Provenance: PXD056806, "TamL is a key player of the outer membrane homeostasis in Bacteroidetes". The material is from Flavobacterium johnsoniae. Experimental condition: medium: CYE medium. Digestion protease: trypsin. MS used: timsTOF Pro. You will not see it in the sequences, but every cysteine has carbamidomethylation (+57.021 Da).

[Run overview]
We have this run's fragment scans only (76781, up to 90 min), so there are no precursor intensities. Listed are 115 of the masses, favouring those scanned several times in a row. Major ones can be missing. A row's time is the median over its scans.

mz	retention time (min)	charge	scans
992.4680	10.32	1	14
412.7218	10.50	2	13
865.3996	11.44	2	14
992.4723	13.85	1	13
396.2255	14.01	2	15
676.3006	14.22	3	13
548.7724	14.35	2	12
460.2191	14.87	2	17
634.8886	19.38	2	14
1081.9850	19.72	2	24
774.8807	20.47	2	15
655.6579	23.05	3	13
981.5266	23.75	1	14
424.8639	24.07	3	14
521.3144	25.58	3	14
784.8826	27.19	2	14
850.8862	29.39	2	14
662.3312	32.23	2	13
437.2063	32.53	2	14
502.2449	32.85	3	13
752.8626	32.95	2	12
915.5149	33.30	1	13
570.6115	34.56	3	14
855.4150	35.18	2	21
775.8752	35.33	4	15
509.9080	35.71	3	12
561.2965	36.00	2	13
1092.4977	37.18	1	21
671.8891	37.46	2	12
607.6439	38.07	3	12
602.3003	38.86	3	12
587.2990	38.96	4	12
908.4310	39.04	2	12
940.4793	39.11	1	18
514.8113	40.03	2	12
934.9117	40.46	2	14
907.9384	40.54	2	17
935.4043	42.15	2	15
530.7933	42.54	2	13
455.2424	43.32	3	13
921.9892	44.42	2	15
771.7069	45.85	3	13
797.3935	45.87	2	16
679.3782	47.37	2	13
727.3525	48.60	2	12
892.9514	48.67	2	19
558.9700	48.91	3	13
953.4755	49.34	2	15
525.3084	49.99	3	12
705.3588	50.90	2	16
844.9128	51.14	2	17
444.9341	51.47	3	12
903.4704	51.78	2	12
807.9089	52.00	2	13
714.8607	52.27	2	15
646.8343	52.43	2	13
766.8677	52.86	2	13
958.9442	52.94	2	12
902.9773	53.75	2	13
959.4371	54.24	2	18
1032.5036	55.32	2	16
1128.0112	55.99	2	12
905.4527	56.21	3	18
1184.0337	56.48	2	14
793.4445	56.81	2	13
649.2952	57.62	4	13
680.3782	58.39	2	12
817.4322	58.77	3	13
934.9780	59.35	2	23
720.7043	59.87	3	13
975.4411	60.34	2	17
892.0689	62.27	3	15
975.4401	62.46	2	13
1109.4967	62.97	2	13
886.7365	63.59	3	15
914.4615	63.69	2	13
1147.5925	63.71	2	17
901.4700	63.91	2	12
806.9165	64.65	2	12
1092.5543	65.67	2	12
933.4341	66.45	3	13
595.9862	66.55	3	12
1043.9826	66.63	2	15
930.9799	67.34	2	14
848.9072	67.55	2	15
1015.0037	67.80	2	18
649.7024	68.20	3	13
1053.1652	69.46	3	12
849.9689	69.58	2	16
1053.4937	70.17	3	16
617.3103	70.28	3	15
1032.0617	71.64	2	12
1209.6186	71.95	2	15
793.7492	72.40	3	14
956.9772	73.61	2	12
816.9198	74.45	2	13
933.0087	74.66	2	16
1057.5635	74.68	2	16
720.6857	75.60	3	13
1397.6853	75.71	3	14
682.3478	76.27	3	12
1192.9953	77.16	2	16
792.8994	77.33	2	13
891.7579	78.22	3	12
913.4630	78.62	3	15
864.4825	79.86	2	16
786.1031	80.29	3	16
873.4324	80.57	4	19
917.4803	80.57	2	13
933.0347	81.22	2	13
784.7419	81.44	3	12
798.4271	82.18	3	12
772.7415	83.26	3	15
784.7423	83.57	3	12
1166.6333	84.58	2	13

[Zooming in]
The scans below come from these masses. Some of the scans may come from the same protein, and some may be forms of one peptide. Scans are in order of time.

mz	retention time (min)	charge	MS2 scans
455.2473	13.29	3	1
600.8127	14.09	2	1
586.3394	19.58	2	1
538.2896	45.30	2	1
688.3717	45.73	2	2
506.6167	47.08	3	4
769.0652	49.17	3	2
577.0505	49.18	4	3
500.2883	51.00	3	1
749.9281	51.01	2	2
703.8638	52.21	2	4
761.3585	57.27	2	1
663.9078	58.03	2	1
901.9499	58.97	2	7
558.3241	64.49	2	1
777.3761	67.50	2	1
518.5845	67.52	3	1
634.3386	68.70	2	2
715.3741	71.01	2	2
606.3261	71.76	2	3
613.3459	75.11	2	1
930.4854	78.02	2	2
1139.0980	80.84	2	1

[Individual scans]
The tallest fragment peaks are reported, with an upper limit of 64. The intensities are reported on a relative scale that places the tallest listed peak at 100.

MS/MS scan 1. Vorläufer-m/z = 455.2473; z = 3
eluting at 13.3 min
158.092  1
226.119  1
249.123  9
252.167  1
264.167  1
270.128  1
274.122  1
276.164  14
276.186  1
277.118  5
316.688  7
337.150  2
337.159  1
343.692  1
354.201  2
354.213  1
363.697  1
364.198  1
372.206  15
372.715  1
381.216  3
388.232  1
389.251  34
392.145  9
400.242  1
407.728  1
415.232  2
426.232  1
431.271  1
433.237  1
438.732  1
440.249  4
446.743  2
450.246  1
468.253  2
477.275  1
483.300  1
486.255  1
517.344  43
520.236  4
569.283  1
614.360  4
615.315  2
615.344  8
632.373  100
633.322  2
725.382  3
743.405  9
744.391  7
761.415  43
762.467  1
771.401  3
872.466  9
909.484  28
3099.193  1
Labelled peaks: 614.36 = b6 | 743.41 = b7 +E | 372.21 = b7^2 | 226.12 = b3-H2O | 354.21 = b4-H2O | 483.30 = b5-NH3 | 725.38 = b7-H2O | 363.70 = b7-NH3^2
Sequences that fit:
1) ATAKKNETEMIK, 60%
Source protein: Alpha-2-macroglobulin domain protein (Fjoh_0415, A5FMW7), if the peptide is right
Probable co-eluting peptide: FEDKITR (2+, m/z 454.75): 277.12 = b2 | 389.25 = y3 | 392.15 = b3 | 517.34 = y4 | 632.37 = y5 | 633.32 = b5 | 761.42 = y6

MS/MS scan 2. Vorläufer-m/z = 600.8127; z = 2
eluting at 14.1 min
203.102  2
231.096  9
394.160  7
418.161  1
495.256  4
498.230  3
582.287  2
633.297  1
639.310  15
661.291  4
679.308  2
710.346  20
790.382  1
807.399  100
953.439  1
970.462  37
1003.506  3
Labelled peaks: nothing assigned
Sequences that fit: no peptide assigned

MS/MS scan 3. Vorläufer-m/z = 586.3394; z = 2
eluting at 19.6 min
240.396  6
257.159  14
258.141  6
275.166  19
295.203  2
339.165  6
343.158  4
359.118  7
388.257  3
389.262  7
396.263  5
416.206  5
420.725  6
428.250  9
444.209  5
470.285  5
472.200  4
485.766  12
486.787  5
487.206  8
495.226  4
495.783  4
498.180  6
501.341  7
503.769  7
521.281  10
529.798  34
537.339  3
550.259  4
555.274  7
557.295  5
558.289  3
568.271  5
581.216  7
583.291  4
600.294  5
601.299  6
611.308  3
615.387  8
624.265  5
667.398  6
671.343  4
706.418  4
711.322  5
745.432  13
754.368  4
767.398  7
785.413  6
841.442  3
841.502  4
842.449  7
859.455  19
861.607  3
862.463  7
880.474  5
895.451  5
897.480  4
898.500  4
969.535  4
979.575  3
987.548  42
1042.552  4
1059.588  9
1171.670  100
Labelled peaks: 388.26 = y3 +LQK | 501.34 = y4 +L | 615.39 = y5 +N | 859.46 = y7 +DE | 987.55 = y8 +K | 529.80 = y9^2 +A | 428.25 = b4 | 557.30 = b5 +E | 671.34 = b6 +N | 841.44 = y7-H2O | 969.54 = y8-H2O | 485.77 = y8-NH3^2 | 521.28 = y9-NH3^2 | 767.40 = b7-NH3 | 880.47 = b8-NH3 | 1171.67 = p | 359.12 = int DEN | 444.21 = int AKDE
Sequences that fit:
1) IAKDENLLQK, 99%
Source protein: Alpha-2-macroglobulin domain protein (Fjoh_0415, A5FMW7)

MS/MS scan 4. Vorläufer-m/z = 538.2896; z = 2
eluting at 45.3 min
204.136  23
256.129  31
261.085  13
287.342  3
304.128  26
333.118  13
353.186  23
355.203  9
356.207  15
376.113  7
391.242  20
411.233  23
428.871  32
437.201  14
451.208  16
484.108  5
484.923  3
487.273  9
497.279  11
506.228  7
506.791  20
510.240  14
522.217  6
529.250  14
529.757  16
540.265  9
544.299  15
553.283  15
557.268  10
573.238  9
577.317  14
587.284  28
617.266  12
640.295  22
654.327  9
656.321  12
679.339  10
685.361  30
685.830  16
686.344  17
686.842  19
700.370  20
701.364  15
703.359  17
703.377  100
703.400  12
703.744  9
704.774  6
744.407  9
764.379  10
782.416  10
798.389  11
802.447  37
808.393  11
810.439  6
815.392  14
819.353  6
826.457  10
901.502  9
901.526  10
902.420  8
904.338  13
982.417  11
Labelled peaks: 703.38 = y6 | 802.45 = y7 +V | 901.50 = y8 +V | 685.36 = b7 | 782.42 = b8 +P | 686.34 = y6-NH3 | 256.13 = b3-H2O | 355.20 = b4-H2O | 764.38 = b8-H2O | 557.27 = int PNTPF
Sequences that fit:
1) SSVVPNTPFK, 90%
Source protein: Alpha-2-macroglobulin domain protein (Fjoh_0415, A5FMW7)

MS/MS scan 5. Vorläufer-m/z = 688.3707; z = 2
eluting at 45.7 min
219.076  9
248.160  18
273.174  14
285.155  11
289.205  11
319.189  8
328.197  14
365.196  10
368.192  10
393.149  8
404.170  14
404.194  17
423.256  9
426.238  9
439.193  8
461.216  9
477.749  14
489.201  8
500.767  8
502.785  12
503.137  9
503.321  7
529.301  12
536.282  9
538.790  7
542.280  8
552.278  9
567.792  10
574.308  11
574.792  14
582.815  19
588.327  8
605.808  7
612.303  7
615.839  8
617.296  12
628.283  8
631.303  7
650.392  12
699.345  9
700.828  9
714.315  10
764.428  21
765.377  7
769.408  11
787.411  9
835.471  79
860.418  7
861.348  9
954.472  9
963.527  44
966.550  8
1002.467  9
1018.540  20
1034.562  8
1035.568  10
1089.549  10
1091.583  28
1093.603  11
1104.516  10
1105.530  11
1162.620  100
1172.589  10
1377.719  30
Labelled peaks: 248.16 = y2 +TK | 503.32 = y5 +ALA | 650.39 = y6 +F | 764.43 = y7 +N | 835.47 = y8 +A | 963.53 = y9 +Q | 1034.56 = y10 +A | 1091.58 = y11 +G | 1162.62 = y12 +A | 285.16 = b3 +NVA | 612.30 = b7 | 404.19 = int ANFA | 461.22 = int QANF | 1035.57 = y10+i
Sequences that fit:
1) NVAGAQANFALATK, 99%
Source protein: TPR repeat-containing protein (Fjoh_0488, A5FMN9)

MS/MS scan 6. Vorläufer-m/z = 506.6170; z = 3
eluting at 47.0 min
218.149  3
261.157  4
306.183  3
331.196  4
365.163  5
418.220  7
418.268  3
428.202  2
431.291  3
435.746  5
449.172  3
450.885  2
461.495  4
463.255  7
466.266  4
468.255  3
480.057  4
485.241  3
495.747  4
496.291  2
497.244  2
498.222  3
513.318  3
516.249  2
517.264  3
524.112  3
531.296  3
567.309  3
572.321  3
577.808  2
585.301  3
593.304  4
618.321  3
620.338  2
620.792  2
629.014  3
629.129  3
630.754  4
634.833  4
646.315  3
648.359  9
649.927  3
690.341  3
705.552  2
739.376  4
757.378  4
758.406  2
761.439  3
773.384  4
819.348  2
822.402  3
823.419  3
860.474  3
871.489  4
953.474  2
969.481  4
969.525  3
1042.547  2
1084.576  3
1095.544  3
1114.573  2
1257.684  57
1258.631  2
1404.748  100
Labelled peaks: 218.15 = y2 +AK | 418.27 = y4 +IS | 648.36 = y6 +ET | 761.44 = y7 +I | 572.32 = y10^2 +RPE | 1257.68 = y11 +N | 1404.75 = y12 +F | 261.16 = b2 +IF | 531.30 = b4 +NR | 435.75 = b7^2 +PEI | 969.53 = y9-H2O | 620.34 = y11-H2O^2 | 739.38 = b6-H2O | 418.22 = int FNR | 496.29 = int RPEI | 497.24 = int NRPE
Sequences that fit:
1) IFNRPEIETISAK, 99%
Source protein: Alpha-2-macroglobulin domain protein (Fjoh_0415, A5FMW7)

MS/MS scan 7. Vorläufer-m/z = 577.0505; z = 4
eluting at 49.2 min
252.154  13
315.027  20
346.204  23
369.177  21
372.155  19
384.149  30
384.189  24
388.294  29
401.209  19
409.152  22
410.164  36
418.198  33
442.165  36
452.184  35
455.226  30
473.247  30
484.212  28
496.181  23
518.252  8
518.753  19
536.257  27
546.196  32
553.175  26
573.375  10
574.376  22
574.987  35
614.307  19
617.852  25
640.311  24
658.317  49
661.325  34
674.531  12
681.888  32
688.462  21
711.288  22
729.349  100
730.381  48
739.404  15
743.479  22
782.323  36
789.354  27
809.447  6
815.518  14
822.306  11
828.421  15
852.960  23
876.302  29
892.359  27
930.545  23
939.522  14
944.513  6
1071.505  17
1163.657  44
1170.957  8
Labelled peaks: 388.29 = y3 +IKK | 573.38 = y5 +AN | 743.48 = y7 +GI | 1163.66 = y11 | 617.85 = y12^2 +A | 852.96 = y17^2 | 401.21 = b4 | 658.32 = b7 +AEG | 729.35 = b8 +A | 828.42 = b9 +V | 1071.51 = b11 +DQ | 536.26 = b11^2 | 730.38 = y14-H2O^2 | 384.19 = b4-NH3 | 455.23 = b5-NH3 | 640.31 = b7-H2O
Sequences that fit:
1) KGTNAEGAVDQASFDAGIANIKK, 90%
Source protein: TPR repeat-containing protein (Fjoh_0488, A5FMN9)

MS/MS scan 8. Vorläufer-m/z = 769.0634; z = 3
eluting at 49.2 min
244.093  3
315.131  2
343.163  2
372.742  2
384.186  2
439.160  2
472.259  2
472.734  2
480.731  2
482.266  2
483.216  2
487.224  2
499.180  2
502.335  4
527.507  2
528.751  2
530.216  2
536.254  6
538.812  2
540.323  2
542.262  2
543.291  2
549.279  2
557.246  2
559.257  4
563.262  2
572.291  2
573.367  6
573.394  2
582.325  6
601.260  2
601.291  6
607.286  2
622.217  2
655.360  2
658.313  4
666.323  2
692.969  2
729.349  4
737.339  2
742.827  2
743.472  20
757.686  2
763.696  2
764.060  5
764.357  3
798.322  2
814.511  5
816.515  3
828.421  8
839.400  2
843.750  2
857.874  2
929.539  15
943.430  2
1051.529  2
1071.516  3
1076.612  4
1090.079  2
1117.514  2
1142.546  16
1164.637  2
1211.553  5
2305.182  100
The same neutral mass as scan 7, in a different charge state and at about the same time. The peaks in common include that scan's b7, b8, b9, b11, b11^2, y5 and y7.
Labelled peaks: 502.34 = y4 | 573.37 = y5 +A | 743.47 = y7 +GI | 814.51 = y8 +A | 929.54 = y9 +D | 1076.61 = y10 +F | 538.81 = y10^2 | 582.33 = y11^2 +S | 472.26 = b5 | 601.29 = b6 +E | 658.31 = b7 +G | 729.35 = b8 +A | 828.42 = b9 +V | 943.43 = b10 +D | 1071.52 = b11 +Q | 536.25 = b11^2 | 1142.55 = b12 +A | 1051.53 = y21-H2O^2 | 384.19 = b4-NH3 | 563.26 = b12-NH3^2 | 1211.55 = b13-H2O | 737.34 = b15-H2O^2 | 2305.18 = p | 244.09 = int DQ | 315.13 = int NAE | 343.16 = int VDQ
Sequences that fit:
1) KGTNAEGAVDQASFDAGIANIKK, 99%
Source protein: TPR repeat-containing protein (Fjoh_0488, A5FMN9)

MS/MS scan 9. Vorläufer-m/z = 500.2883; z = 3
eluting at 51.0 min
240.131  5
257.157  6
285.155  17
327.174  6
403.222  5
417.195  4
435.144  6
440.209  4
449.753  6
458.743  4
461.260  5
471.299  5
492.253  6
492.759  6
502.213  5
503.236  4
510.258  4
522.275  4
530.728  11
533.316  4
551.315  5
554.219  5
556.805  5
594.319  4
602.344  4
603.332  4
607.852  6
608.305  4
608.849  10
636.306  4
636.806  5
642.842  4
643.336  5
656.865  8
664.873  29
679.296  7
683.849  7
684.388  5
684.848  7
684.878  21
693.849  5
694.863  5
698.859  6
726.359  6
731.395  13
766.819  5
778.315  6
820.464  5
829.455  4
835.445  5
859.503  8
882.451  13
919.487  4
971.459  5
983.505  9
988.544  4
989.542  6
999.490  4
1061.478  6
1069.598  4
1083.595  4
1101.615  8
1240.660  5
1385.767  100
Labelled peaks: 602.34 = y5 | 731.40 = y6 +E | 859.50 = y7 +K | 988.54 = y8 +E | 1101.62 = y9 +L | 551.32 = y9^2 | 607.85 = y10^2 +L | 664.87 = y11^2 +N | 1385.77 = y12 +G | 285.16 = b3 +IGN | 1083.60 = y9-H2O | 684.39 = y12-H2O^2 | 684.88 = y12-NH3^2 | 257.16 = a3 | 502.21 = int EKED
Sequences that fit:
1) IGNLLEKEDQIVK, 99%
Source protein: TPR repeat-containing protein (Fjoh_0488, A5FMN9)
Probable co-eluting peptide: LTSTITGVEM(ox)FRK (3+, m/z 500.27): 403.22 = b4 | 726.36 = y5 | 882.45 = y7 | 983.51 = y8

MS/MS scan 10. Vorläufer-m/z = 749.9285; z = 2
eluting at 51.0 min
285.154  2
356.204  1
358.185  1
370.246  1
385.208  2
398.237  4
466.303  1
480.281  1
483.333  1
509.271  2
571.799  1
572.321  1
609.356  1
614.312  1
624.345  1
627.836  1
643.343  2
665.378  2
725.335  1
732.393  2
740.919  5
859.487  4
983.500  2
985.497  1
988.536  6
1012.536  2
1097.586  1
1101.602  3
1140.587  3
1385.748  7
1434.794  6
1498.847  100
Same neutral mass as scan 9, in a different charge state and at about the same time. The peaks in common include scan 9's b3, y7, y8, y9 and y12.
Labelled peaks: 859.49 = y7 | 988.54 = y8 +E | 1101.60 = y9 +L | 1385.75 = y12 +GNL | 285.15 = b3 +IGN | 398.24 = b4 +L | 1012.54 = b9 | 1140.59 = b10 +Q | 370.25 = a4 | 740.92 = p-H2O^2 | 1498.85 = p
Sequences that fit:
1) IGNLLEKEDQIVK, 99%
Source protein: TPR repeat-containing protein (Fjoh_0488, A5FMN9)

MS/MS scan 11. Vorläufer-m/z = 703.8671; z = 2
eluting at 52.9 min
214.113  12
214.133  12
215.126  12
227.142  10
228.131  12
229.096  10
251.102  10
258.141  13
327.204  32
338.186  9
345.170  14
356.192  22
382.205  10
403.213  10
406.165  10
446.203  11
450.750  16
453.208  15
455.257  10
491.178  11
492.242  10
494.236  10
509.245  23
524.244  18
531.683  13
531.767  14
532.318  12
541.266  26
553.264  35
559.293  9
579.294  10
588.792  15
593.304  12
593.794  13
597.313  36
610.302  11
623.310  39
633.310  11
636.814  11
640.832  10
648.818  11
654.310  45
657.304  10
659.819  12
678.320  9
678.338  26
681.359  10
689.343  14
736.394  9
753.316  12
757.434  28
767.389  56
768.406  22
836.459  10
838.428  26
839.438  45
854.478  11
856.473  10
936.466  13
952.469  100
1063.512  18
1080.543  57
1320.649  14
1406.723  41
Labelled peaks: 553.26 = y4 | 654.31 = y5 +T | 767.39 = y6 +I | 838.43 = y7 +A | 952.47 = y8 +N | 1080.54 = y9 +Q | 597.31 = y10^2 +L | 327.20 = b3 +VNL | 455.26 = b4 +Q | 854.48 = b8 | 258.14 = y2-H2O | 1063.51 = y9-NH3 | 531.77 = y9-H2O^2 | 588.79 = y10-NH3^2 | 623.31 = b6-NH3 | 736.39 = b7-NH3 | 836.46 = b8-H2O | 1406.72 = p | 356.19 = int NLQ
Sequences that fit:
1) VNLQNAITNYEK, 99%
Source protein: TPR repeat-containing protein (Fjoh_0488, A5FMN9)

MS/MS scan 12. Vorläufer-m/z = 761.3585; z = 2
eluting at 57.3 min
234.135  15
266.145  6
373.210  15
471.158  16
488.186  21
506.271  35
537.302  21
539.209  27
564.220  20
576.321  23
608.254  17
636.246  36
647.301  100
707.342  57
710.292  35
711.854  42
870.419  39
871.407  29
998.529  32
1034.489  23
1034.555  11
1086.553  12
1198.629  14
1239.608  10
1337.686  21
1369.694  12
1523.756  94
Labelled peaks: 506.27 = y4 | 707.34 = y6 +NS | 870.42 = y7 +Y | 647.30 = y10^2 +PYY
Sequences that fit:
1) LDPYYYNSVMTR, 90%
Source protein: Alpha-2-macroglobulin domain protein (Fjoh_0415, A5FMW7)

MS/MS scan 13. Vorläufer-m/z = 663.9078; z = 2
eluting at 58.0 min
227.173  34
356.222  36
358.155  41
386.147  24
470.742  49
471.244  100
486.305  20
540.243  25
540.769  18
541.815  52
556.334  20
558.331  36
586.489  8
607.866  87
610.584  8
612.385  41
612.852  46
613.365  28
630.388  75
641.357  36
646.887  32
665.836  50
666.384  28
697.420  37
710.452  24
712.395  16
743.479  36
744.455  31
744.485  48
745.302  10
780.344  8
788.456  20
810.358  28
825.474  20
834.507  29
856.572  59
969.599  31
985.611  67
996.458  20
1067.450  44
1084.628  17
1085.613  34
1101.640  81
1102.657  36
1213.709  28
Labelled peaks: 630.39 = y5 | 743.48 = y6 +I | 856.57 = y7 +I | 985.61 = y8 +E | 1213.71 = y10 +LD | 227.17 = b2 +IL | 471.24 = b4 +DE | 697.42 = b6 +II | 825.47 = b7 +Q | 613.37 = y5-NH3 | 541.82 = y9-H2O^2
Sequences that fit:
1) ILDEIIQINKK, 99%
Source protein: Alpha-2-macroglobulin domain protein (Fjoh_0415, A5FMW7)

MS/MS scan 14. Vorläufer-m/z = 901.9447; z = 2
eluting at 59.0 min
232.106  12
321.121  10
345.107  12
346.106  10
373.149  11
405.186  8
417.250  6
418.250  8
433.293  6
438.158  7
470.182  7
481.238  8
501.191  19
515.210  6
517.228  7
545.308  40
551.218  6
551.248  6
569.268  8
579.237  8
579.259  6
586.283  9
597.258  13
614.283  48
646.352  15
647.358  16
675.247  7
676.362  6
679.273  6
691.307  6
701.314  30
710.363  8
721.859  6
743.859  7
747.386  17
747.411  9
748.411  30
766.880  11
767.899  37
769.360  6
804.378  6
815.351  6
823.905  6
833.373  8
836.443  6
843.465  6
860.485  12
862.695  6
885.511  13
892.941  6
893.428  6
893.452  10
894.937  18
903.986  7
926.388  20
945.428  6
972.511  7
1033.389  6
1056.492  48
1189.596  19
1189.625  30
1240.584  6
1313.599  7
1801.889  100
Labelled peaks: nothing assigned
Sequences that fit: not identified

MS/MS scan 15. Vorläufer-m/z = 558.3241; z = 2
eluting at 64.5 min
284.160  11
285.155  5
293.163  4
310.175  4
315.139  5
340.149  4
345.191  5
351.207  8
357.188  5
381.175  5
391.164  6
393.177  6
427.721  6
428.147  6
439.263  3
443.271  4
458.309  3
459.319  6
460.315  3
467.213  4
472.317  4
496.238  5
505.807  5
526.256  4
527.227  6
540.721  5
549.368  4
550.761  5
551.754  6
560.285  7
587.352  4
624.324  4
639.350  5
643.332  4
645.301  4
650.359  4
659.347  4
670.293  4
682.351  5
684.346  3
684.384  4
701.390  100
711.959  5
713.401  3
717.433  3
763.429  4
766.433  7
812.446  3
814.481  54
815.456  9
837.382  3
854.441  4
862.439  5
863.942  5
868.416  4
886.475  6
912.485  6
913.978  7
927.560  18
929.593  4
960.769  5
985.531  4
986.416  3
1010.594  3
Labelled peaks: 458.31 = y4 | 587.35 = y5 +E | 701.39 = y6 +N | 351.21 = y6^2 | 814.48 = y7 +I | 927.56 = y8 +L | 1010.59 = y9-H2O | 505.81 = y9-H2O^2 | 284.16 = b3-H2O
Sequences that fit:
1) STLINELVAR, 99%
Source protein: Predicted ATPase (SAMN05444388_103118, A0A1M5KL26)

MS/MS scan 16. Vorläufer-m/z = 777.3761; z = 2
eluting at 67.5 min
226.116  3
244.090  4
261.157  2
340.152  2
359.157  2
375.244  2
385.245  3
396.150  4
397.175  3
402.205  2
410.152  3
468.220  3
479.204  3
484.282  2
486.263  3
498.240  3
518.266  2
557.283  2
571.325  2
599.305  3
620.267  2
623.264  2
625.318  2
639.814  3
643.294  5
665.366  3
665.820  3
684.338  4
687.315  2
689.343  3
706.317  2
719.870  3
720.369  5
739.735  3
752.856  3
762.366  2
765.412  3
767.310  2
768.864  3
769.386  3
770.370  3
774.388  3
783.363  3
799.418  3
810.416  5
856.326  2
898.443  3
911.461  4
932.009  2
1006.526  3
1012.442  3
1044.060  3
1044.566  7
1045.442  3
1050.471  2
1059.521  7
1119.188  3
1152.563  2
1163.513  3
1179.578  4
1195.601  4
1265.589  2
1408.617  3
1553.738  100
Labelled peaks: 261.16 = y2 +NK | 911.46 = y7 | 1195.60 = y9 +HF | 684.34 = y11^2 +AT | 719.87 = y12^2 +A | 359.16 = b4 | 643.29 = b6 +HF | 599.31 = y5-H2O | 639.81 = y10-H2O^2 | 768.86 = p-NH3^2 | 1553.74 = p | 720.37 = y12^2+i
Sequences that fit:
1) DAATHFFFDQINK, 90%
Source protein: Alpha-2-macroglobulin domain protein (Fjoh_0415, A5FMW7)

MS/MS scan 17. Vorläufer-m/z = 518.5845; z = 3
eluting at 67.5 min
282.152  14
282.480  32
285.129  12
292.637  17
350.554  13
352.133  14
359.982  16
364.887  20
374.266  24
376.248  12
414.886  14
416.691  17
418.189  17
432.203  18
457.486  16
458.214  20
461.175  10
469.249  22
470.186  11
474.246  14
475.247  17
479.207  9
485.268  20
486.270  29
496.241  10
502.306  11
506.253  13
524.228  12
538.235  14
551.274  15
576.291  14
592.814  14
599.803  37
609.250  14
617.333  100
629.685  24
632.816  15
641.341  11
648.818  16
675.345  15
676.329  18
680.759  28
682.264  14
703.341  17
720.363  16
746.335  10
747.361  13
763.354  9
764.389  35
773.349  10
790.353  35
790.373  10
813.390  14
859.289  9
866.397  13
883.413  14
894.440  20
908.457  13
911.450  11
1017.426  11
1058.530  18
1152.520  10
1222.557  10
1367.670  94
Labelled peaks: 502.31 = y4 | 617.33 = y5 +D | 764.39 = y6 +F | 911.45 = y7 +F | 1058.53 = y8 +F | 648.82 = y10^2 +TH | 1367.67 = y11 +A | 790.35 = b7 | 485.27 = y4-NH3 | 747.36 = y6-NH3 | 894.44 = y7-NH3 | 675.35 = y11-H2O^2 | 432.20 = int HFF
Sequences that fit:
1) DAATHFFFDQINK, 99%
Source protein: Alpha-2-macroglobulin domain protein (Fjoh_0415, A5FMW7)

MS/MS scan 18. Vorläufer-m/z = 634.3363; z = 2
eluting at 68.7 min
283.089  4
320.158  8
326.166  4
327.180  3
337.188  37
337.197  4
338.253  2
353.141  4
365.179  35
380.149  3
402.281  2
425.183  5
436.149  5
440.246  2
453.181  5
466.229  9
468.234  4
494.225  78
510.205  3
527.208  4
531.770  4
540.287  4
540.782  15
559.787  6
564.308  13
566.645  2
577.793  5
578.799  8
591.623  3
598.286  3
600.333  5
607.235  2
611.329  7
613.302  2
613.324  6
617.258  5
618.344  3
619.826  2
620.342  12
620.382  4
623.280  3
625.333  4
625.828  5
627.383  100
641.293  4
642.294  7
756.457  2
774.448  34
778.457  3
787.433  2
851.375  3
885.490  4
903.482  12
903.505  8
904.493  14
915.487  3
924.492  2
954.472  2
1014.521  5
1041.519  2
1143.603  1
Labelled peaks: nothing assigned
Sequences that fit: no peptide assigned

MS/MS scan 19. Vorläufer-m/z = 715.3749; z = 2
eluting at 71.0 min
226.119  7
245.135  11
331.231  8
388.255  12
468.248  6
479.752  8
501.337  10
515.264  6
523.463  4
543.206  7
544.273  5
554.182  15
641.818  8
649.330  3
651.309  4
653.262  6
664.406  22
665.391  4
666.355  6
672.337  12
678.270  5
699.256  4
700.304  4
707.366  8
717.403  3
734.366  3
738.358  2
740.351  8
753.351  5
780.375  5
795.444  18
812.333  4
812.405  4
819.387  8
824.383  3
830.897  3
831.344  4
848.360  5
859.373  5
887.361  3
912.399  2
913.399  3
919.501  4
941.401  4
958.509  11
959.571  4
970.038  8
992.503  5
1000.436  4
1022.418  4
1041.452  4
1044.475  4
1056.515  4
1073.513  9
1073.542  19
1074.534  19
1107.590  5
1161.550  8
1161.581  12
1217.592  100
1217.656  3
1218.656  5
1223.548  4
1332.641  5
Labelled peaks: 331.23 = y3 +LAK | 388.26 = y4 +G | 501.34 = y5 +L | 664.41 = y6 +Y | 795.44 = y7 +M | 958.51 = y8 +Y | 479.75 = y8^2 | 1073.54 = y9 +D | 1217.59 = y11 +GS | 1056.52 = y9-NH3
Sequences that fit:
1) VIGSDYMYLGLAK, 99%
Source protein: TPR repeat-containing protein (Fjoh_0488, A5FMN9)

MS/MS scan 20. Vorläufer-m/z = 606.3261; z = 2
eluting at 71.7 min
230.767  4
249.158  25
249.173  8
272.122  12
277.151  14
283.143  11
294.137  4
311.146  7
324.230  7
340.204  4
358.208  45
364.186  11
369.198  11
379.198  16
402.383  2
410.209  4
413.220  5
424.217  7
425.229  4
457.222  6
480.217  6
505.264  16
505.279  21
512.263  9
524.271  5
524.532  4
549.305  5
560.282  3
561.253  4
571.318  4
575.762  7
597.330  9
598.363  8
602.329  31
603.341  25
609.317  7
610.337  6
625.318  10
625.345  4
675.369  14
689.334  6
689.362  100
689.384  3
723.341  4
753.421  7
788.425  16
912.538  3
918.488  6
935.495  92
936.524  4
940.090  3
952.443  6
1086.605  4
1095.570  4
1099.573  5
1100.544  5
Labelled peaks: 358.21 = y3 +PNK | 505.28 = y4 +F | 602.33 = y5 +P | 689.36 = y6 +S | 788.43 = y7 +V | 935.50 = y8 +F | 277.15 = b2 +LY | 424.22 = b3 +F | 918.49 = y8-NH3 | 249.16 = a2 | 597.33 = p-H2O^2 | 410.21 = int YFV
Sequences that fit:
1) LYFVSPFPNK, 99%
Source protein: Alpha-2-macroglobulin domain protein (Fjoh_0415, A5FMW7)

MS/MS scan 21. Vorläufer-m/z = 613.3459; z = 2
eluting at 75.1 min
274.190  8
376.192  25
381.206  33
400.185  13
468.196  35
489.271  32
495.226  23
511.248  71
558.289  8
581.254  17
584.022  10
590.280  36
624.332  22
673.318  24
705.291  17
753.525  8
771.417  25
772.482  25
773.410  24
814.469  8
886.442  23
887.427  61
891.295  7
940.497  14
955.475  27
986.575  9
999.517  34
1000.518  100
Labelled peaks: 511.25 = y4 | 624.33 = y5 +I | 771.42 = y6 +F | 886.44 = y7 +D | 999.52 = y8 +L | 489.27 = int ILDF
Sequences that fit:
1) IILDFISNYK, 99%
Source protein: Alpha-2-macroglobulin domain protein (Fjoh_0415, A5FMW7)

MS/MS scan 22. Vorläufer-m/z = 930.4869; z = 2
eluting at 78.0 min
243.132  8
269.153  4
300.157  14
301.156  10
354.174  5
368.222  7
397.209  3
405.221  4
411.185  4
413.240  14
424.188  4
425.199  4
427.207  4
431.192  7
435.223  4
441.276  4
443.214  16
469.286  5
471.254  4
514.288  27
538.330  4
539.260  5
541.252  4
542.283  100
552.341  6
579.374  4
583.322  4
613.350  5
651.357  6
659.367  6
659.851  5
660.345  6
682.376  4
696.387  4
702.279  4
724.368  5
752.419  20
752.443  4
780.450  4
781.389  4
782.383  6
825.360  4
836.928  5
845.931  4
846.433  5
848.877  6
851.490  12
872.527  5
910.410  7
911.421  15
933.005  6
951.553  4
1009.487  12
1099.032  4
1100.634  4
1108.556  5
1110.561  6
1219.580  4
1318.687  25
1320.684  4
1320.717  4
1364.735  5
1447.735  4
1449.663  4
Labelled peaks: 910.41 = y8 | 1009.49 = y9 +V | 1108.56 = y10 +V | 1318.69 = y12 +PL | 659.85 = y12^2 | 1447.74 = y13 +E | 724.37 = y13^2 | 300.16 = b3 +AVE | 413.24 = b4 +L | 542.28 = b5 +E | 752.42 = b7 +PL | 851.49 = b8 +V | 836.93 = y15-NH3^2 | 514.29 = a5 | 243.13 = int EL
Sequences that fit:
1) AVELEPLVVEELGDYGK, 90%
Source protein: TPR repeat-containing protein (Fjoh_0488, A5FMN9)

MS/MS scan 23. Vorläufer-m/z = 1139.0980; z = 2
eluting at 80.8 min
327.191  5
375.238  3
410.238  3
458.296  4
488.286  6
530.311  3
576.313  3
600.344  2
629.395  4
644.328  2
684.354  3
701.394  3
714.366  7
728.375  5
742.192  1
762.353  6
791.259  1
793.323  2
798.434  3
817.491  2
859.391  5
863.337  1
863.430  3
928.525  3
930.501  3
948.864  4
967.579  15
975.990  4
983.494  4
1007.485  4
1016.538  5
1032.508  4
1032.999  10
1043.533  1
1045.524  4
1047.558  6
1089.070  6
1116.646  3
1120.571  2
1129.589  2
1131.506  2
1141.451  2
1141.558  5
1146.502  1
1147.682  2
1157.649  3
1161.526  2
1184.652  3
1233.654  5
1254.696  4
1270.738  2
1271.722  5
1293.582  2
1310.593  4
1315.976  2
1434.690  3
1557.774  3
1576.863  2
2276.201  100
Labelled peaks: nothing assigned
Sequences that fit: no peptide assigned

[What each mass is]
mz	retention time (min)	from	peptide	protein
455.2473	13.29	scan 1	ATAKKNETEMIK (uncertain)	Alpha-2-macroglobulin domain protein (A5FMW7), if the peptide is right
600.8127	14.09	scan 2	unlabelled	-
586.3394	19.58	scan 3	IAKDENLLQK	Alpha-2-macroglobulin domain protein (A5FMW7)
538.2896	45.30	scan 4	SSVVPNTPFK	Alpha-2-macroglobulin domain protein (A5FMW7)
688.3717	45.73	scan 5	NVAGAQANFALATK	TPR repeat-containing protein (A5FMN9)
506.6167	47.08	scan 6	IFNRPEIETISAK	Alpha-2-macroglobulin domain protein (A5FMW7)
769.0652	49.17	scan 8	KGTNAEGAVDQASFDAGIANIKK	TPR repeat-containing protein (A5FMN9)
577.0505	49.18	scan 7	KGTNAEGAVDQASFDAGIANIKK	TPR repeat-containing protein (A5FMN9)
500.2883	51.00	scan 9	IGNLLEKEDQIVK	TPR repeat-containing protein (A5FMN9)
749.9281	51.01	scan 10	IGNLLEKEDQIVK	TPR repeat-containing protein (A5FMN9)
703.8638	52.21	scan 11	VNLQNAITNYEK	TPR repeat-containing protein (A5FMN9)
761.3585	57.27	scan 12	LDPYYYNSVMTR	Alpha-2-macroglobulin domain protein (A5FMW7)
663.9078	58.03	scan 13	ILDEIIQINKK	Alpha-2-macroglobulin domain protein (A5FMW7)
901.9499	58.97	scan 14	unlabelled	-
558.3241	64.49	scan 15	STLINELVAR	Predicted ATPase (A0A1M5KL26)
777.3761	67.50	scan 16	DAATHFFFDQINK	Alpha-2-macroglobulin domain protein (A5FMW7)
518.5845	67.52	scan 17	DAATHFFFDQINK	Alpha-2-macroglobulin domain protein (A5FMW7)
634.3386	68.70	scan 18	unlabelled	-
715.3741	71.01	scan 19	VIGSDYMYLGLAK	TPR repeat-containing protein (A5FMN9)
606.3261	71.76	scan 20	LYFVSPFPNK	Alpha-2-macroglobulin domain protein (A5FMW7)
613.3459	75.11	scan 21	IILDFISNYK	Alpha-2-macroglobulin domain protein (A5FMW7)
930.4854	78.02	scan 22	AVELEPLVVEELGDYGK	TPR repeat-containing protein (A5FMN9)
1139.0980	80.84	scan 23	unlabelled	-

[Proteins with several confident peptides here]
- Scans 3, 4, 6, 12, 13, 16, 17, 20 and 21: 8 peptides of Alpha-2-macroglobulin domain protein (Fjoh_0415, A5FMW7). These scans cover residues 304-313, 341-351, 610-619, 859-868, 873-885, 922-931, 1119-1130 and 2028-2040 of its 2084 residues. Scan 1 may belong here too.
- Scans 5, 7, 8, 9, 10, 11, 19 and 22: 6 peptides of TPR repeat-containing protein (Fjoh_0488, A5FMN9). These scans cover residues 102-115, 249-260, 337-349, 352-391 and 474-486 of its 556 residues.